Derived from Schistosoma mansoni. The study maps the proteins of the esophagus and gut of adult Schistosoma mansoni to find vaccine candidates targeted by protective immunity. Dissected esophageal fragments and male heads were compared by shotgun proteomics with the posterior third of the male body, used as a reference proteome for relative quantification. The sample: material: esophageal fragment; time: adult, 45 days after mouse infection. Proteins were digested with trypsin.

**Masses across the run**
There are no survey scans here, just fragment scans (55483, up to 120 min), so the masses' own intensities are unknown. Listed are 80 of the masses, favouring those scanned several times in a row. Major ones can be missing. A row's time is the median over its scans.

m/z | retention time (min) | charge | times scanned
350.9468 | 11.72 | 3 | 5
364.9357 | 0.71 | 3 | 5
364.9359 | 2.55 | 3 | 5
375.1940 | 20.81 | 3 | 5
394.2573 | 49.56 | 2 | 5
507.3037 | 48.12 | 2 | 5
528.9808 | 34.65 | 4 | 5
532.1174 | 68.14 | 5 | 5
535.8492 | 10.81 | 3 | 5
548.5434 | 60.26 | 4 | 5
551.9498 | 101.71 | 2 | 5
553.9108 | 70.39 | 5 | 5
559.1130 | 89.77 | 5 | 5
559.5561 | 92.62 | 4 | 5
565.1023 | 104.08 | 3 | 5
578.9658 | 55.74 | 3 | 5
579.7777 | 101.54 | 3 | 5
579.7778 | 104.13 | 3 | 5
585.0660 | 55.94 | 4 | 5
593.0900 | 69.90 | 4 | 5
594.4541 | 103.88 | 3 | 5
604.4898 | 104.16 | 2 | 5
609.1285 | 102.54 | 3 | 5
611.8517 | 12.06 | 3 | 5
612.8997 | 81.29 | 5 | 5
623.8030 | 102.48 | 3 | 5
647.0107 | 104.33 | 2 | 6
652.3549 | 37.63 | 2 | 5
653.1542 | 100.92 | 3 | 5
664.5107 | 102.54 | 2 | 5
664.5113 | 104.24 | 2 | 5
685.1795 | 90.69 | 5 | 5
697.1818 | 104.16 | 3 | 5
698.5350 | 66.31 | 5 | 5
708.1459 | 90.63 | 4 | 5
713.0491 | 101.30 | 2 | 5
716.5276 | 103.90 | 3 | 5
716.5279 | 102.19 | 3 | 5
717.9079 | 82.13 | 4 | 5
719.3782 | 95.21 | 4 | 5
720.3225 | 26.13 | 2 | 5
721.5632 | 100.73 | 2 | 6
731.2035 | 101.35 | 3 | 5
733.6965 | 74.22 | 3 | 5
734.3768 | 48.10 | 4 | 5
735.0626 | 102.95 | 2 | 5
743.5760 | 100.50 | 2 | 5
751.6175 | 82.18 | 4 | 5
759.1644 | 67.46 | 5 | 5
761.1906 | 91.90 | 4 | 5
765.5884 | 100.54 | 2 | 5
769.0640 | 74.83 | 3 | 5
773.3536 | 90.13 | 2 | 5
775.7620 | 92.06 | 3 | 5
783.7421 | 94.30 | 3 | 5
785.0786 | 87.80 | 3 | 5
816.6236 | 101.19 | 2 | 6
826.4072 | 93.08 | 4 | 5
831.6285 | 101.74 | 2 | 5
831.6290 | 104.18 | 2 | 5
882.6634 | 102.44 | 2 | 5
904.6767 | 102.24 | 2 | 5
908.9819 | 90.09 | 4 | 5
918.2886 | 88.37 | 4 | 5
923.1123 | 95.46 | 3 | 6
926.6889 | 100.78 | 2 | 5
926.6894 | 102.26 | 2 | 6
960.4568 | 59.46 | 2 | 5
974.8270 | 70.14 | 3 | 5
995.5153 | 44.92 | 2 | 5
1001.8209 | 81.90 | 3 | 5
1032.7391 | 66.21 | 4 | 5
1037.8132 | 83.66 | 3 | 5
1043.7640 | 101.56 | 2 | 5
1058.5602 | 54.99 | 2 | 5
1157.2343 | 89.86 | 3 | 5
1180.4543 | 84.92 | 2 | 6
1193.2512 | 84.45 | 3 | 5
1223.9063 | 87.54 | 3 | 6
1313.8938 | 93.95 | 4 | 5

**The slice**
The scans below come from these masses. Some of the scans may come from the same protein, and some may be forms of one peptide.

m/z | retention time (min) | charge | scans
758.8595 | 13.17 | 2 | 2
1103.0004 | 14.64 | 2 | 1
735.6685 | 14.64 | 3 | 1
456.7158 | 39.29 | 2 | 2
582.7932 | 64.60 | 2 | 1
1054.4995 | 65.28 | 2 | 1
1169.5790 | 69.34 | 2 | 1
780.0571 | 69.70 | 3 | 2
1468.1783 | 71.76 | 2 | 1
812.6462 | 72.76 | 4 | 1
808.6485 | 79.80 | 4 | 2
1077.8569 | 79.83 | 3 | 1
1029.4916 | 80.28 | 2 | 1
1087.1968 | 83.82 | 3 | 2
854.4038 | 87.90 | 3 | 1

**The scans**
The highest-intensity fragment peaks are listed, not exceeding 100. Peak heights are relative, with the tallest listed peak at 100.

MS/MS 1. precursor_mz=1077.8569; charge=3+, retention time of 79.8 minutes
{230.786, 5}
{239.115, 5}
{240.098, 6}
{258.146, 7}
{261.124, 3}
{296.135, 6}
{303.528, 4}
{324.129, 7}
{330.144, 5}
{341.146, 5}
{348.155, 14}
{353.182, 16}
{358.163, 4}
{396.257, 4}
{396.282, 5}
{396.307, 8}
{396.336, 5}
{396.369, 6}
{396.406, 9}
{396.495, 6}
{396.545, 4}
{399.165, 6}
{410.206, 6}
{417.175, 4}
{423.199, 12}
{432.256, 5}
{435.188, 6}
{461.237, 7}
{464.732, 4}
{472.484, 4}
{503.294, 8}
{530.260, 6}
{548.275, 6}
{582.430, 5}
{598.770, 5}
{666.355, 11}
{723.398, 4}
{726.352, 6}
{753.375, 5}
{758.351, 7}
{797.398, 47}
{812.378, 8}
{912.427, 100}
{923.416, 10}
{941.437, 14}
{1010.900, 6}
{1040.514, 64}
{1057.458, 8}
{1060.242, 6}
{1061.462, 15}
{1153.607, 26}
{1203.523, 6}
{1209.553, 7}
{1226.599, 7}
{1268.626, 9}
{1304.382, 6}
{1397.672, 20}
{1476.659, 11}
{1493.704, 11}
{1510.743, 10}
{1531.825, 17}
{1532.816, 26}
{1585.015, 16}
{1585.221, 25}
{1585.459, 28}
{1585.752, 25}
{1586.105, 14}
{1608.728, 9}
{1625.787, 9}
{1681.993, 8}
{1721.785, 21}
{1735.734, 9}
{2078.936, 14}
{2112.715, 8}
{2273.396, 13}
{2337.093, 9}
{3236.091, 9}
Rank 1: EAFSLIDQNRDGFIDIEDLKDMYASLGR
Confidence in the match: 99%
From: Myosin regulatory light chain, putative (G4LUD9)
Interpreted peaks: 258.146 = internal-SLG, 330.144 = b3-H2O, 348.155 = b3, 358.163 = internal-DIE, 417.175 = b4-H2O, 432.256 = y4, 435.188 = b4, 503.294 = y5, 530.260 = b5-H2O, 548.275 = b5, 666.355 = y6, 797.398 = y7, 912.427 = y8, 1040.514 = y9, 1153.607 = y10, 1268.626 = y11, 1397.672 = y12, 1476.659 = b13-NH3, 1493.704 = b13, 1510.743 = y13, 1625.787 = y14

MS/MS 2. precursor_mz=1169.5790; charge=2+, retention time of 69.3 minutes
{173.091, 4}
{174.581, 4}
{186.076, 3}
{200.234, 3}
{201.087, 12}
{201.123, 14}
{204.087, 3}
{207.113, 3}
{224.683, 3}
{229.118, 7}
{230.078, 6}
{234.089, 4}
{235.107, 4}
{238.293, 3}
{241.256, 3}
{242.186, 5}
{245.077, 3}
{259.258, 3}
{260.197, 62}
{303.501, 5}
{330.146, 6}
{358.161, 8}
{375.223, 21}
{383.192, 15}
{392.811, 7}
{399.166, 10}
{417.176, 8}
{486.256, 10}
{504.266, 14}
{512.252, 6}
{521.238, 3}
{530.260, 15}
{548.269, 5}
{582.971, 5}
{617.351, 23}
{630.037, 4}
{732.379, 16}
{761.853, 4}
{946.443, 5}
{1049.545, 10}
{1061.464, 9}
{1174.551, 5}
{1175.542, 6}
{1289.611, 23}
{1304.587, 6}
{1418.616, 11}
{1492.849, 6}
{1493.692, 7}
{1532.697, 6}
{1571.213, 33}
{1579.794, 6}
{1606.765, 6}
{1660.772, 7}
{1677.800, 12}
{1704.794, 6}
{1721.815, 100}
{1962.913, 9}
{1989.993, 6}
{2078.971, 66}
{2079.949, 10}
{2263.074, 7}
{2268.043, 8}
Relative to scan 1, the neutral mass is about 893.41 Da lighter. The peaks in common include scan 1's b5 and b13. Moved by the same mass: scan 1's y10 to 260.197 (y2 here), y11 to 375.223 (y3 here), y12 to 504.266 (y4 here), y13 to 617.351 (y5 here), y14 to 732.379 (y6 here).
Rank 1: EAFSLIDQNRDGFIDIEDLK
Confidence in the match: 99%
From: Myosin regulatory light chain, putative (G4LUD9)
Interpreted peaks: 173.091 = a2, 201.087 = b2, 201.123 = internal-SL, 207.113 = internal-FS-CO, 229.118 = internal-ID, 235.107 = internal-FS, 242.186 = y2-H2O, 245.077 = internal-ED, 260.197 = y2, 330.146 = b3-H2O, 358.161 = internal-DIE, 375.223 = y3, 417.176 = b4-H2O, 486.256 = y4-H2O, 504.266 = y4, 530.260 = b5-H2O, 548.269 = b5, 617.351 = y5, 732.379 = y6, 1049.545 = y9, 1289.611 = b11, 1493.692 = b13, 1606.765 = b14, 1660.772 = y14-NH3, 1677.800 = y14, 1704.794 = b15-NH3, 1721.815 = b15, 2078.971 = b18

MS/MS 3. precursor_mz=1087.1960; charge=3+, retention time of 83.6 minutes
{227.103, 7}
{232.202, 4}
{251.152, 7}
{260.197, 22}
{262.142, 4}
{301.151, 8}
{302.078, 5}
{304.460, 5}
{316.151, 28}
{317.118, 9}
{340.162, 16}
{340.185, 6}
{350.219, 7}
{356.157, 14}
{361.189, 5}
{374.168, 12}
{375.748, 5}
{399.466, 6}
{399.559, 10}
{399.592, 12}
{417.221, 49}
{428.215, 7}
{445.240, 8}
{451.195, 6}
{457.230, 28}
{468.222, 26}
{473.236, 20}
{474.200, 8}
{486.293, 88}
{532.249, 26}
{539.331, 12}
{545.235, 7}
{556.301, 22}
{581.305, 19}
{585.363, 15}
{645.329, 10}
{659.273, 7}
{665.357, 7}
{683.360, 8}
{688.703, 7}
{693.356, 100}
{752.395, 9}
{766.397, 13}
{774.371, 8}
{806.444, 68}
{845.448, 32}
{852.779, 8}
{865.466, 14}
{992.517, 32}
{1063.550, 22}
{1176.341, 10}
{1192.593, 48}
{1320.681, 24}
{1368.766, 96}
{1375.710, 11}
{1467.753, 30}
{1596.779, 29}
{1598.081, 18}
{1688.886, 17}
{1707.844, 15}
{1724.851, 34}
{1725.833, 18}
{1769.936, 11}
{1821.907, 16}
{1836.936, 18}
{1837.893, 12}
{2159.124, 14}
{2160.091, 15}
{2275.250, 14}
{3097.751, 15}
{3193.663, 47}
Rank 1: ATSNVFGMFPQNQIQEFKEAFSLIDQNR
Confidence in the match: 90%
From: Myosin regulatory light chain, putative (G4LUD9)
Interpreted peaks: 301.151 = internal-SNV, 340.162 = internal-PQN, 356.157 = b4-H2O, 361.189 = internal-NVF, 374.168 = b4, 417.221 = y3, 445.240 = a5, 468.222 = internal-PQNQ, 473.236 = b5, 532.249 = y4, 581.305 = internal-PQNQI, 645.329 = y5, 845.448 = y7, 992.517 = y8, 1063.550 = y9, 1192.593 = y10, 1320.681 = y11, 1467.753 = y12, 1596.779 = y13, 1707.844 = y14-NH3, 1724.851 = y14

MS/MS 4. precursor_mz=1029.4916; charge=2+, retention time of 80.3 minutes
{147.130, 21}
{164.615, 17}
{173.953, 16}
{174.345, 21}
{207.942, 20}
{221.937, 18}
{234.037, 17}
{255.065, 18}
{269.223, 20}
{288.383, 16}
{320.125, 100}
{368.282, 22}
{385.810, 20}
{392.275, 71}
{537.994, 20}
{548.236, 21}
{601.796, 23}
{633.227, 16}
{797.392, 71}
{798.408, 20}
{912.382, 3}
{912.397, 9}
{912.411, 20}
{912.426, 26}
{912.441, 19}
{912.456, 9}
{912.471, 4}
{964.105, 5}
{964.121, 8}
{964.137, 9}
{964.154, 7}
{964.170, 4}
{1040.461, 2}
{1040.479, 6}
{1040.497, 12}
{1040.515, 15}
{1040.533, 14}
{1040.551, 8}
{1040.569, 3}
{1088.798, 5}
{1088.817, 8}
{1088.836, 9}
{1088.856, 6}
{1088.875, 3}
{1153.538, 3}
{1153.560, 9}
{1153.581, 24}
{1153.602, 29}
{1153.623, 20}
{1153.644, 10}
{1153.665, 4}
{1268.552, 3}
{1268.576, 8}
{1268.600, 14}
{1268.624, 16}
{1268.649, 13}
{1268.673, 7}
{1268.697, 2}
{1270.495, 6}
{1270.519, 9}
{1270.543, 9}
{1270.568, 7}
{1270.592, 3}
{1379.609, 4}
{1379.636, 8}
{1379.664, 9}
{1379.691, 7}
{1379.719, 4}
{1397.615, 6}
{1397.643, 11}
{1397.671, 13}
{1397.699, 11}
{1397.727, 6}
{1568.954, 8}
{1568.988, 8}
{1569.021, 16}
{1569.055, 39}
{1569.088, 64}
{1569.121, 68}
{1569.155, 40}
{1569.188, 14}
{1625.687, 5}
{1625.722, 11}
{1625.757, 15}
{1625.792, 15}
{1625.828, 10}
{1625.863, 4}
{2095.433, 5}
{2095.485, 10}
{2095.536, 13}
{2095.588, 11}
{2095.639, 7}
Compared with scan 1, this peptide measures about 1173.58 Da lighter. Shared peaks include scan 1's y7, y8, y9, y10, y11, y12 and y14. Moved by the same mass: scan 1's b13 to 320.125 (b3 here).
Rank 1: DGFIDIEDLKDMYASLGR
Confidence in the match: 99%
From: Myosin regulatory light chain, putative (G4LUD9)
Interpreted peaks: 320.125 = b3, 548.236 = b5, 797.392 = y7, 912.426 = y8, 1040.515 = y9, 1153.602 = y10, 1268.624 = y11, 1379.664 = y12-H2O, 1397.671 = y12, 1625.792 = y14

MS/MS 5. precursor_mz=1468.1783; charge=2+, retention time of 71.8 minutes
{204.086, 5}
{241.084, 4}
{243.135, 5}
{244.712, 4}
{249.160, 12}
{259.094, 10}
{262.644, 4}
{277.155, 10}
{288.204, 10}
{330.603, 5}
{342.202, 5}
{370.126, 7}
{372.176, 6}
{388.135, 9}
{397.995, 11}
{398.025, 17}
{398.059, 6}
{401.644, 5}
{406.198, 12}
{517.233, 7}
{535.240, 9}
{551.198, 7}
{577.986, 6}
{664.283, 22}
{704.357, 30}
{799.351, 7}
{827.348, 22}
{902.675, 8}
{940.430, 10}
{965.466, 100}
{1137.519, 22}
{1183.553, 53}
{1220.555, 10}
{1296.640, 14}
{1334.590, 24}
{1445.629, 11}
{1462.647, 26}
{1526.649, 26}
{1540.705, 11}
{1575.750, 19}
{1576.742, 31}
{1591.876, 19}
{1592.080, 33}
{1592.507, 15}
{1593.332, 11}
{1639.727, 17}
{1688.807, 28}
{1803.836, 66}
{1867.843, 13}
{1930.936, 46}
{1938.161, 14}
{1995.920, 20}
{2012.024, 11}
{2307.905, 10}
Rank 1: YLEEEYIKDLLQNM(ox)GDNFSAEEIR
Confidence in the match: 90%
From: Myosin regulatory light chain, putative (G4LUD9)
Interpreted peaks: 241.084 = internal-EE-H2O, 243.135 = internal-LE, 249.160 = a2, 259.094 = internal-EE, 277.155 = b2, 288.204 = y2, 342.202 = internal-DLL, 370.126 = internal-EEE-H2O, 372.176 = internal-LEE, 388.135 = internal-EEE, 406.198 = b3, 517.233 = b4-H2O, 535.240 = b4, 551.198 = internal-EEEY, 664.283 = b5, 704.357 = y6, 799.351 = a6, 827.348 = b6, 940.430 = b7, 965.466 = y8, 1137.519 = y10, 1183.553 = b9, 1220.555 = y11-CH4SO, 1296.640 = b10, 1334.590 = y12-CH4SO, 1526.649 = y13, 1575.750 = y14-CH4SO, 1576.742 = y14-CH4SO isotope, 1639.727 = y14, 1867.843 = y16

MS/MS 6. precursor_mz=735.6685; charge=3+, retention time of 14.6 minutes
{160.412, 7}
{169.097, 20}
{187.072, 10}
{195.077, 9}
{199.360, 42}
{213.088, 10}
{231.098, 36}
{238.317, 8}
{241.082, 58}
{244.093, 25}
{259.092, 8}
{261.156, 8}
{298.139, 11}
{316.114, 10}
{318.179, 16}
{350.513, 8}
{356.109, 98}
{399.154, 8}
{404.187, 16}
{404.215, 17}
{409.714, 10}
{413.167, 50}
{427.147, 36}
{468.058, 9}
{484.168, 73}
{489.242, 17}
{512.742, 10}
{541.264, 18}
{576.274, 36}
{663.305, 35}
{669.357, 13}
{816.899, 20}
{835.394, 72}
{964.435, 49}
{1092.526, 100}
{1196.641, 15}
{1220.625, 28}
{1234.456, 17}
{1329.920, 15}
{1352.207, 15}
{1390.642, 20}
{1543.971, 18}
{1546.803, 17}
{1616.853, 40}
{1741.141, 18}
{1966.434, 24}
Rank 1: EEDAGAPAEDKKETASSGGGGGGK
Confidence in the match: 90%
From: Myosin regulatory light chain, putative (G4LUD9)
Interpreted peaks: 169.097 = internal-AP, 187.072 = internal-DA, 231.098 = a2, 241.082 = b2-H2O, 244.093 = internal-DAG, 259.092 = b2, 261.156 = y3, 298.139 = internal-PAE, 316.114 = internal-EDA, 318.179 = y4, 356.109 = b3-H2O, 413.167 = internal-PAED, 427.147 = b4-H2O, 484.168 = b5-H2O, 489.242 = y7, 541.264 = internal-PAEDK, 576.274 = y8, 663.305 = y9, 669.357 = internal-PAEDKK, 816.899 = y18^2, 835.394 = y11, 964.435 = y12, 1092.526 = y13, 1220.625 = y14

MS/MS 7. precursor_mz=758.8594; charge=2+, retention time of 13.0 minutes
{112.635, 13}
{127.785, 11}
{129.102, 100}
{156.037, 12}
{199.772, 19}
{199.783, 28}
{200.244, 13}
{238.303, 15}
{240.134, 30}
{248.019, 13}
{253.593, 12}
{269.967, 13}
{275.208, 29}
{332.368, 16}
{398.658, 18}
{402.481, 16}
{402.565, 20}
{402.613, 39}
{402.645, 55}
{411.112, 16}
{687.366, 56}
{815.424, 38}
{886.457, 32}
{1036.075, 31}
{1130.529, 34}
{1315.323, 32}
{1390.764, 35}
Rank 1: EKEEDAGAPAEDKK
Confidence in the match: 90%
From: Myosin regulatory light chain, putative (G4LUD9)
Interpreted peaks: 129.102 = y1-H2O, 240.134 = b2-H2O, 275.208 = y2, 687.366 = y6, 815.424 = y8, 886.457 = y9, 1130.529 = y11

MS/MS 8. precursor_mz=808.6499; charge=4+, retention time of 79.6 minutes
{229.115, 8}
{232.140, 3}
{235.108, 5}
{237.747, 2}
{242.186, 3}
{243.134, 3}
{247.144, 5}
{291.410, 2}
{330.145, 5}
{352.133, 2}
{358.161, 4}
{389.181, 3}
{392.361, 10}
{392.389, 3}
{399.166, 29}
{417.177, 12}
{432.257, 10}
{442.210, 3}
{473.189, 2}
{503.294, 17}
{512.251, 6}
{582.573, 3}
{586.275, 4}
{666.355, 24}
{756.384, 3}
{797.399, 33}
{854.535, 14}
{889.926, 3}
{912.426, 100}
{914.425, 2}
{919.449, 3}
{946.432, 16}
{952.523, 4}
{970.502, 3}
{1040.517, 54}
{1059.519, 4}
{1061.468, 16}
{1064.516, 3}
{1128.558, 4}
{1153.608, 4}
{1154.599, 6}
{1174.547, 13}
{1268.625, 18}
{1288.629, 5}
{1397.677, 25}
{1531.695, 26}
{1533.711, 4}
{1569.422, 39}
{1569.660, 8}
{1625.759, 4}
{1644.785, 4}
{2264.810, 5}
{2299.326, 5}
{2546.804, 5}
The same neutral mass as scan 1, in a different charge state and at about the same time. Shared peaks include scan 1's y5, y6, y7, y8, y9, y10, y11 and y12.
Rank 1: EAFSLIDQNRDGFIDIEDLKDMYASLGR
Confidence in the match: 90%
From: Myosin regulatory light chain, putative (G4LUD9)
Interpreted peaks: 232.140 = y2, 235.108 = internal-FS, 242.186 = internal-LK, 243.134 = internal-IE, 330.145 = b3-H2O, 358.161 = internal-DIE, 417.177 = b4-H2O, 432.257 = y4, 473.189 = internal-DIED, 503.294 = y5, 512.251 = y9-NH3^2, 666.355 = y6, 797.399 = y7, 912.426 = y8, 1040.517 = y9, 1153.608 = y10, 1268.625 = y11, 1397.677 = y12

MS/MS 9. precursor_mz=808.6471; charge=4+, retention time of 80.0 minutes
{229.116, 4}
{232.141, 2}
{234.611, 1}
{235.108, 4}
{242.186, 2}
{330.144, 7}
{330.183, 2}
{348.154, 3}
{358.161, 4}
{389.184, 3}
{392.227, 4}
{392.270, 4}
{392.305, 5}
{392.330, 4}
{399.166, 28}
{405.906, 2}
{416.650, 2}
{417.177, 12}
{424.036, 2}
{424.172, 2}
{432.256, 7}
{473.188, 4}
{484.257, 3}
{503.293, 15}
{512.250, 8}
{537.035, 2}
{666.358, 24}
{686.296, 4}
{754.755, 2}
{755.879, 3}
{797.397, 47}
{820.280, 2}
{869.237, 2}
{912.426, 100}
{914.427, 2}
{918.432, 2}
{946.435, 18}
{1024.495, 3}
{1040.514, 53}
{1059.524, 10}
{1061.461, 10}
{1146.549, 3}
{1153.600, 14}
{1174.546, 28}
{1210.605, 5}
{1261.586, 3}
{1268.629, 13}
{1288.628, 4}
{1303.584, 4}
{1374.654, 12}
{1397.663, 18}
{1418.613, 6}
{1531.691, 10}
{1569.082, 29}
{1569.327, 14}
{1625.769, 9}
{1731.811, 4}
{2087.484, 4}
Same neutral mass as scan 1, in a different charge state and at about the same time. Shared peaks include scan 1's y6, y7, y8, y9, y10, y11, y12 and y14.
Rank 1: EAFSLIDQNRDGFIDIEDLKDMYASLGR
Confidence in the match: 90%
From: Myosin regulatory light chain, putative (G4LUD9)
Interpreted peaks: 229.116 = internal-ID, 232.141 = y2, 235.108 = internal-FS, 242.186 = internal-LK, 330.144 = b3-H2O, 348.154 = b3, 358.161 = internal-DIE, 417.177 = b4-H2O, 432.256 = y4, 473.188 = internal-DIED, 503.293 = y5, 512.250 = y9-NH3^2, 666.358 = y6, 755.879 = y13^2, 797.397 = y7, 912.426 = y8, 1040.514 = y9, 1153.600 = y10, 1268.629 = y11, 1397.663 = y12, 1625.769 = y14

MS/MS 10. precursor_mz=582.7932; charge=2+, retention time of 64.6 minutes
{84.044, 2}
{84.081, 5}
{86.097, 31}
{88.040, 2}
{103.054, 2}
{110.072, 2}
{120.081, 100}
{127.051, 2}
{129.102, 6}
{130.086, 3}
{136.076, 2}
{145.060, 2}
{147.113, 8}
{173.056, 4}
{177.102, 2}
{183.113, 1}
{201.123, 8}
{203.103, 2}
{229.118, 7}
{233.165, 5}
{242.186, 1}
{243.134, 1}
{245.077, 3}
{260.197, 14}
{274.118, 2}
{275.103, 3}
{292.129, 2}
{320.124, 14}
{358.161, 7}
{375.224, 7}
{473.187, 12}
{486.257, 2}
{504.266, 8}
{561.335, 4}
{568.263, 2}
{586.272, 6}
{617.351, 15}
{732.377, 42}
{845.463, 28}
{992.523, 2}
Compared with scan 4, the neutral mass is about 893.40 Da lighter. Recurring here: scan 4's b3. Moved by the same mass: that scan's y9 to 147.113 (y1 here), y10 to 260.197 (y2 here), y11 to 375.224 (y3 here), y12 to 504.266 (y4 here).
Rank 1: DGFIDIEDLK
Confidence in the match: 99%
From: Myosin regulatory light chain, putative (G4LUD9)
Interpreted peaks: 84.044 = immonium E-H2O, 84.081 = immonium K-NH3, 86.097 = immonium L/I, 88.040 = a1, 120.081 = immonium F, 129.102 = y1-H2O, 130.086 = y1-NH3, 145.060 = a2, 147.113 = y1, 173.056 = b2, 201.123 = internal-ID-CO, 229.118 = internal-ID, 242.186 = y2-H2O, 243.134 = internal-IE, 245.077 = internal-ED, 260.197 = y2, 292.129 = a3, 320.124 = b3, 358.161 = internal-DIE, 375.224 = y3, 473.187 = internal-DIED, 486.257 = y4-H2O, 504.266 = y4, 617.351 = y5, 732.377 = y6, 845.463 = y7, 992.523 = y8

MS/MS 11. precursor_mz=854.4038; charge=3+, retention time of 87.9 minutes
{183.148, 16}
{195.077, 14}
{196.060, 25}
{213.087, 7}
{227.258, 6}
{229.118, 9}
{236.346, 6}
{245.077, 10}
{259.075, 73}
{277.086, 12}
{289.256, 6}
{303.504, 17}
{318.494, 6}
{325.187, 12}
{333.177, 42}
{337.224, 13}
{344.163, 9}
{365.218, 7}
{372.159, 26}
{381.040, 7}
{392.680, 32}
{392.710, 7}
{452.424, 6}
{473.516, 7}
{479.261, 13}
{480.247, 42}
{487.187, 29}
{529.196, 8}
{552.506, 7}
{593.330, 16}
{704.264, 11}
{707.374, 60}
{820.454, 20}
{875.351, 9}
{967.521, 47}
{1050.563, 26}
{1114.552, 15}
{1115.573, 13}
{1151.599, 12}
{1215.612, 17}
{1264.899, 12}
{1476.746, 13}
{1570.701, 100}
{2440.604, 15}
Rank 1: EM(ox)LDESPGPLNFTM(ox)FINLFGEK
Confidence in the match: 99%
From: Myosin regulatory light chain, putative (G4LUD9)
Interpreted peaks: 213.087 = b2-CH4SO, 229.118 = internal-LD, 245.077 = internal-DE, 259.075 = b2-H2O, 277.086 = b2, 325.187 = internal-PLN, 333.177 = y3, 365.218 = internal-PGPL, 372.159 = b3-H2O, 479.261 = internal-PGPLN, 480.247 = y4, 487.187 = b4-H2O, 593.330 = y5, 707.374 = y6, 820.454 = y7, 875.351 = b8, 967.521 = y8, 1050.563 = y9-CH4SO, 1114.552 = y9, 1215.612 = y10

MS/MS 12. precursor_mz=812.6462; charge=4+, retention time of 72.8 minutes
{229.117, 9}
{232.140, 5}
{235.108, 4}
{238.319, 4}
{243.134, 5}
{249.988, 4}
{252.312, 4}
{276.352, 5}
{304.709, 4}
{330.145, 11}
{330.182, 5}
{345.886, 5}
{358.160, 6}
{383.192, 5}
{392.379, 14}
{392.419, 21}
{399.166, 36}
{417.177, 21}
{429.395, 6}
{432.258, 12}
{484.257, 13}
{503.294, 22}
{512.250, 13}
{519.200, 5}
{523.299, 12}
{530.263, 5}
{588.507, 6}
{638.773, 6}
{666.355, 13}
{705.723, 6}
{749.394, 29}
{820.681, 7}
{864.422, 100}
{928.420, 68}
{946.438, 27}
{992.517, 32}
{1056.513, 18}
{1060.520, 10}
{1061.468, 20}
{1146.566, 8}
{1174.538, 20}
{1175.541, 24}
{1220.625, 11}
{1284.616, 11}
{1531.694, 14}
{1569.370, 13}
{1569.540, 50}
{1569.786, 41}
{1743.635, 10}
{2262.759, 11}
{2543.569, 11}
Against scan 8, the neutral mass is about 15.99 Da heavier. The peaks in common include scan 8's y2, y4, y5 and y6. Shifted by that mass: that scan's y8 to 928.420, y9 to 1056.513, y11 to 1284.616.
Rank 1: EAFSLIDQNRDGFIDIEDLKDM(ox)YASLGR
Confidence in the match: 90%
From: Myosin regulatory light chain, putative (G4LUD9)
Interpreted peaks: 232.140 = y2, 330.145 = b3-H2O, 358.160 = internal-DIE, 417.177 = b4-H2O, 432.258 = y4, 503.294 = y5, 530.263 = b5-H2O, 666.355 = y6, 749.394 = y7-CH4SO, 864.422 = y8-CH4SO, 928.420 = y8, 992.517 = y9-CH4SO, 1056.513 = y9, 1220.625 = y11-CH4SO, 1284.616 = y11

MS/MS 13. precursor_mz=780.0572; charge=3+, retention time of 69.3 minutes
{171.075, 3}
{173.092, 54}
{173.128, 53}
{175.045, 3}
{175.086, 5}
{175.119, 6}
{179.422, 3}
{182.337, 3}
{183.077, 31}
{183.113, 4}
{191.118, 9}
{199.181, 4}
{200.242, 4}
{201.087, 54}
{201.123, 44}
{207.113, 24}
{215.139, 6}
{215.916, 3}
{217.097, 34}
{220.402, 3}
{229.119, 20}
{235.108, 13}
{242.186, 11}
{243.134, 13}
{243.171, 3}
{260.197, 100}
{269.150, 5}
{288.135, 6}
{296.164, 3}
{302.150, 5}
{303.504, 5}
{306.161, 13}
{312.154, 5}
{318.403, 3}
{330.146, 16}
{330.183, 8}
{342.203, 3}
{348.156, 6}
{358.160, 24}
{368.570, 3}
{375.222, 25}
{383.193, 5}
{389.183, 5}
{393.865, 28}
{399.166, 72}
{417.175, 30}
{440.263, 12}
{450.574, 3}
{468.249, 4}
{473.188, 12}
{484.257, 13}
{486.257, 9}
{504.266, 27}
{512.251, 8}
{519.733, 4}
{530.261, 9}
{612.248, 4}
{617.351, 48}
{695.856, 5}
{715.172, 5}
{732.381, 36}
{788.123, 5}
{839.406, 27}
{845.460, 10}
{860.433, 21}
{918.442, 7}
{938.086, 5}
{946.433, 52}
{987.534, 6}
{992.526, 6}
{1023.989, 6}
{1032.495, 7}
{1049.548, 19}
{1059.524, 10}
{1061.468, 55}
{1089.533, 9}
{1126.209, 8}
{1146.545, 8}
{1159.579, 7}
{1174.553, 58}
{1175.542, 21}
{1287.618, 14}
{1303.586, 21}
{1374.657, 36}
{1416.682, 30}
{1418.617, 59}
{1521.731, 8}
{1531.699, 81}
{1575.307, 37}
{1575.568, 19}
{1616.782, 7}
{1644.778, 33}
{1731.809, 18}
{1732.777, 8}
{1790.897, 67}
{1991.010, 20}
Same neutral mass as scan 2, in a different charge state and at about the same time. Recurring here: that scan's b2, y2, y3, y4, y5, y6 and y9.
Rank 1: EAFSLIDQNRDGFIDIEDLK
Confidence in the match: 99%
From: Myosin regulatory light chain, putative (G4LUD9)
Interpreted peaks: 173.092 = a2, 183.077 = b2-H2O, 201.087 = b2, 242.186 = y2-H2O, 243.171 = y2-NH3, 260.197 = y2, 330.146 = b3-H2O, 342.203 = internal-LID, 348.156 = b3, 358.160 = internal-DIE, 375.222 = y3, 417.175 = b4-H2O, 473.188 = internal-DIED, 486.257 = y4-H2O, 504.266 = y4, 530.261 = b5-H2O, 617.351 = y5, 732.381 = y6, 839.406 = y14^2, 845.460 = y7, 992.526 = y8, 1049.548 = y9, 1790.897 = y15, 1991.010 = y17

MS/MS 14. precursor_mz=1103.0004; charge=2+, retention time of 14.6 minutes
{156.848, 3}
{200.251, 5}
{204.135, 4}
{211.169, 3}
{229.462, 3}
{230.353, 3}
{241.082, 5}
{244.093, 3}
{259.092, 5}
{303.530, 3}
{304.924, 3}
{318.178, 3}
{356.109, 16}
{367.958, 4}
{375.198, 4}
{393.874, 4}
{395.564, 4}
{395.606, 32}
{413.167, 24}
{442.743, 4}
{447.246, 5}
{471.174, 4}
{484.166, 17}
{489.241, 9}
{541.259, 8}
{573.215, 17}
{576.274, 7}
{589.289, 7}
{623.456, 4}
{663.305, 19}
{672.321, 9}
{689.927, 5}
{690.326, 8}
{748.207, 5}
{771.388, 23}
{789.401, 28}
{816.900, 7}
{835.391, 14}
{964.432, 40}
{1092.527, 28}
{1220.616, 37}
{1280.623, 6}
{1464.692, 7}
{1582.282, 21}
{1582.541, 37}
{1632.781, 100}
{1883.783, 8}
Same neutral mass as scan 6, in a different charge state and at about the same time. Recurring here: that scan's y7, y8, y9, y11, y12, y13, y14 and y18^2.
Rank 1: EEDAGAPAEDKKETASSGGGGGGK
Confidence in the match: 99%
From: Myosin regulatory light chain, putative (G4LUD9)
Interpreted peaks: 204.135 = y2, 241.082 = b2-H2O, 244.093 = internal-DAG, 259.092 = b2, 318.178 = y4, 356.109 = b3-H2O, 375.198 = y5, 413.167 = internal-PAED, 484.166 = b5-H2O, 489.241 = y7, 541.259 = internal-PAEDK, 573.215 = b6, 576.274 = y8, 663.305 = y9, 816.900 = y18^2, 835.391 = y11, 964.432 = y12, 1092.527 = y13, 1220.616 = y14, 1464.692 = y16, 1632.781 = y18

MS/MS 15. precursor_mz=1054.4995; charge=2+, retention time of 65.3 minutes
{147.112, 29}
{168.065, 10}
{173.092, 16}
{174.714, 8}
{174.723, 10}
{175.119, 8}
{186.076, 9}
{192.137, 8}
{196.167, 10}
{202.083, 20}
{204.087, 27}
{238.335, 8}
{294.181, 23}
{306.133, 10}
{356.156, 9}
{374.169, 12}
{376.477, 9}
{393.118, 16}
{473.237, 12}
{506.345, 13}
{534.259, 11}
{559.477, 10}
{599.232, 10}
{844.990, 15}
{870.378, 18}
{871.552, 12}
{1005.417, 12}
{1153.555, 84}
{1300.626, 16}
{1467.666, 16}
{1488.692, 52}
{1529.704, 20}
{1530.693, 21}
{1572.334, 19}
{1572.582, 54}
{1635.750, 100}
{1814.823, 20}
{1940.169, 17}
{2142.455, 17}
Rank 1: ATSNVFGMFPQNQIQEFK with a sodium ion in place of a proton (+21.982 Da); the site is not settled
Confidence in the match: 40%
Also possible: another sequence or form - 60%
From: Myosin regulatory light chain, putative (G4LUD9), if the peptide is right
Interpreted peaks: 147.112 = y1, 173.092 = b2, 202.083 = internal-SN, 294.181 = y2, 356.156 = b4-H2O, 374.169 = b4, 473.237 = b5, 1153.555 = y9, 1300.626 = y10, 1488.692 = y12, 1635.750 = y13, 1814.823 = b16

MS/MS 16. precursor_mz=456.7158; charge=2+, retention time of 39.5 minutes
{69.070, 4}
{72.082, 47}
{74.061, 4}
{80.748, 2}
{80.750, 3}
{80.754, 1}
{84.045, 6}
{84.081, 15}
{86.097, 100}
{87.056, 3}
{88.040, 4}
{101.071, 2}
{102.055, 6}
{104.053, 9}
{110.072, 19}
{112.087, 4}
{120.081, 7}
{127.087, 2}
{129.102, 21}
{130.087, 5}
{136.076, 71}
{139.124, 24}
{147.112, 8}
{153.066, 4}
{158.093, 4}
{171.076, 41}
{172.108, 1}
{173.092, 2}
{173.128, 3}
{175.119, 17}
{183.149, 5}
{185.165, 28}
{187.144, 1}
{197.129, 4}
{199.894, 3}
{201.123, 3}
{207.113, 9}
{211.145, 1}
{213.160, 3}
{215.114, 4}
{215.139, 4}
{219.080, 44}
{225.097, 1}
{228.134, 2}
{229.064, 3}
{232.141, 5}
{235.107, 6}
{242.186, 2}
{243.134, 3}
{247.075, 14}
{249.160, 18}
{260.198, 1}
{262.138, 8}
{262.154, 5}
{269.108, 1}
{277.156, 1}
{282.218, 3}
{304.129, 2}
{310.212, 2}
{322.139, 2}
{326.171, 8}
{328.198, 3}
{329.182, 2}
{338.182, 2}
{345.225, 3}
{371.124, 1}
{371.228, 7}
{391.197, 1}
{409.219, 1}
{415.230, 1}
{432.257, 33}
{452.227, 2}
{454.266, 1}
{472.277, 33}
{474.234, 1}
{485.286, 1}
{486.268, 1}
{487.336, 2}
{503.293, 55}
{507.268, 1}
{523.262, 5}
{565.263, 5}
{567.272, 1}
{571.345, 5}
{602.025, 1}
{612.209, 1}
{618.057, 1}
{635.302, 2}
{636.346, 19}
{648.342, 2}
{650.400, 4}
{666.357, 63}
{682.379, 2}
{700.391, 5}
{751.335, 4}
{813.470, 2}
Against scan 1, this peptide measures about 2319.13 Da lighter. Shared peaks include that scan's y4, y5 and y6.
Rank 1: DMYASLGR
Confidence in the match: 99%
From: Myosin regulatory light chain, putative (G4LUD9)
Interpreted peaks: 86.097 = immonium L/I, 88.040 = a1, 104.053 = immonium M, 112.087 = immonium R-NH3, 136.076 = immonium Y, 158.093 = y1-NH3, 173.128 = internal-SL-CO, 175.119 = y1, 201.123 = internal-SL, 207.113 = internal-YA-CO, 215.114 = y2-NH3, 219.080 = a2, 229.064 = b2-H2O, 232.141 = y2, 235.107 = internal-YA, 247.075 = b2, 304.129 = internal-YAS-H2O, 322.139 = internal-YAS, 328.198 = y3-NH3, 329.182 = internal-ASLG, 345.225 = y3, 415.230 = y4-NH3, 432.257 = y4, 485.286 = y5-H2O, 486.268 = y5-NH3, 503.293 = y5, 648.342 = y6-H2O, 666.357 = y6
Probable co-eluting peptide: VIEVPIDK, charge 2, m/z 456.77; its peaks: 147.112 = y1, 213.160 = b2, 262.138 = y2, 472.277 = y4, 571.345 = y5, 700.391 = y6, 813.470 = y7

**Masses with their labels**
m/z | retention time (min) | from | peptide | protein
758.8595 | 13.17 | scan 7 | EKEEDAGAPAEDKK | Myosin regulatory light chain, putative (G4LUD9)
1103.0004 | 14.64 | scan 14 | EEDAGAPAEDKKETASSGGGGGGK | Myosin regulatory light chain, putative (G4LUD9)
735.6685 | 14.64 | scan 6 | EEDAGAPAEDKKETASSGGGGGGK | Myosin regulatory light chain, putative (G4LUD9)
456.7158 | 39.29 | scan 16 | DMYASLGR | Myosin regulatory light chain, putative (G4LUD9)
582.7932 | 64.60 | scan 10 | DGFIDIEDLK | Myosin regulatory light chain, putative (G4LUD9)
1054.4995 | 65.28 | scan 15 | ATSNVFGMFPQNQIQEFK plus a sodium ion in place of a proton (+21.982 Da), site not determined (only a guess) | Myosin regulatory light chain, putative (G4LUD9), if the peptide is right
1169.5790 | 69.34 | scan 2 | EAFSLIDQNRDGFIDIEDLK | Myosin regulatory light chain, putative (G4LUD9)
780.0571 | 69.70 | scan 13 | EAFSLIDQNRDGFIDIEDLK | Myosin regulatory light chain, putative (G4LUD9)
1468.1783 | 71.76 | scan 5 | YLEEEYIKDLLQNM(ox)GDNFSAEEIR | Myosin regulatory light chain, putative (G4LUD9)
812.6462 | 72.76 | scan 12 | EAFSLIDQNRDGFIDIEDLKDM(ox)YASLGR | Myosin regulatory light chain, putative (G4LUD9)
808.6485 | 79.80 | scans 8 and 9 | EAFSLIDQNRDGFIDIEDLKDMYASLGR | Myosin regulatory light chain, putative (G4LUD9)
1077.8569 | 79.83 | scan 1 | EAFSLIDQNRDGFIDIEDLKDMYASLGR | Myosin regulatory light chain, putative (G4LUD9)
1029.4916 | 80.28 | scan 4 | DGFIDIEDLKDMYASLGR | Myosin regulatory light chain, putative (G4LUD9)
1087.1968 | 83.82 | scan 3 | ATSNVFGMFPQNQIQEFKEAFSLIDQNR | Myosin regulatory light chain, putative (G4LUD9)
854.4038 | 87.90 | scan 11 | EM(ox)LDESPGPLNFTM(ox)FINLFGEK | Myosin regulatory light chain, putative (G4LUD9)

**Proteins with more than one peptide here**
- Scans 1, 2, 3, 4, 5, 6, 7, 8, 9, 10, 11, 12, 13, 14 and 16: 10 peptides of Myosin regulatory light chain, putative (G4LUD9). These scans cover residues 19-44, 49-94, 103-124 and 148-171 of its 200 residues. Scan 15 may belong here too.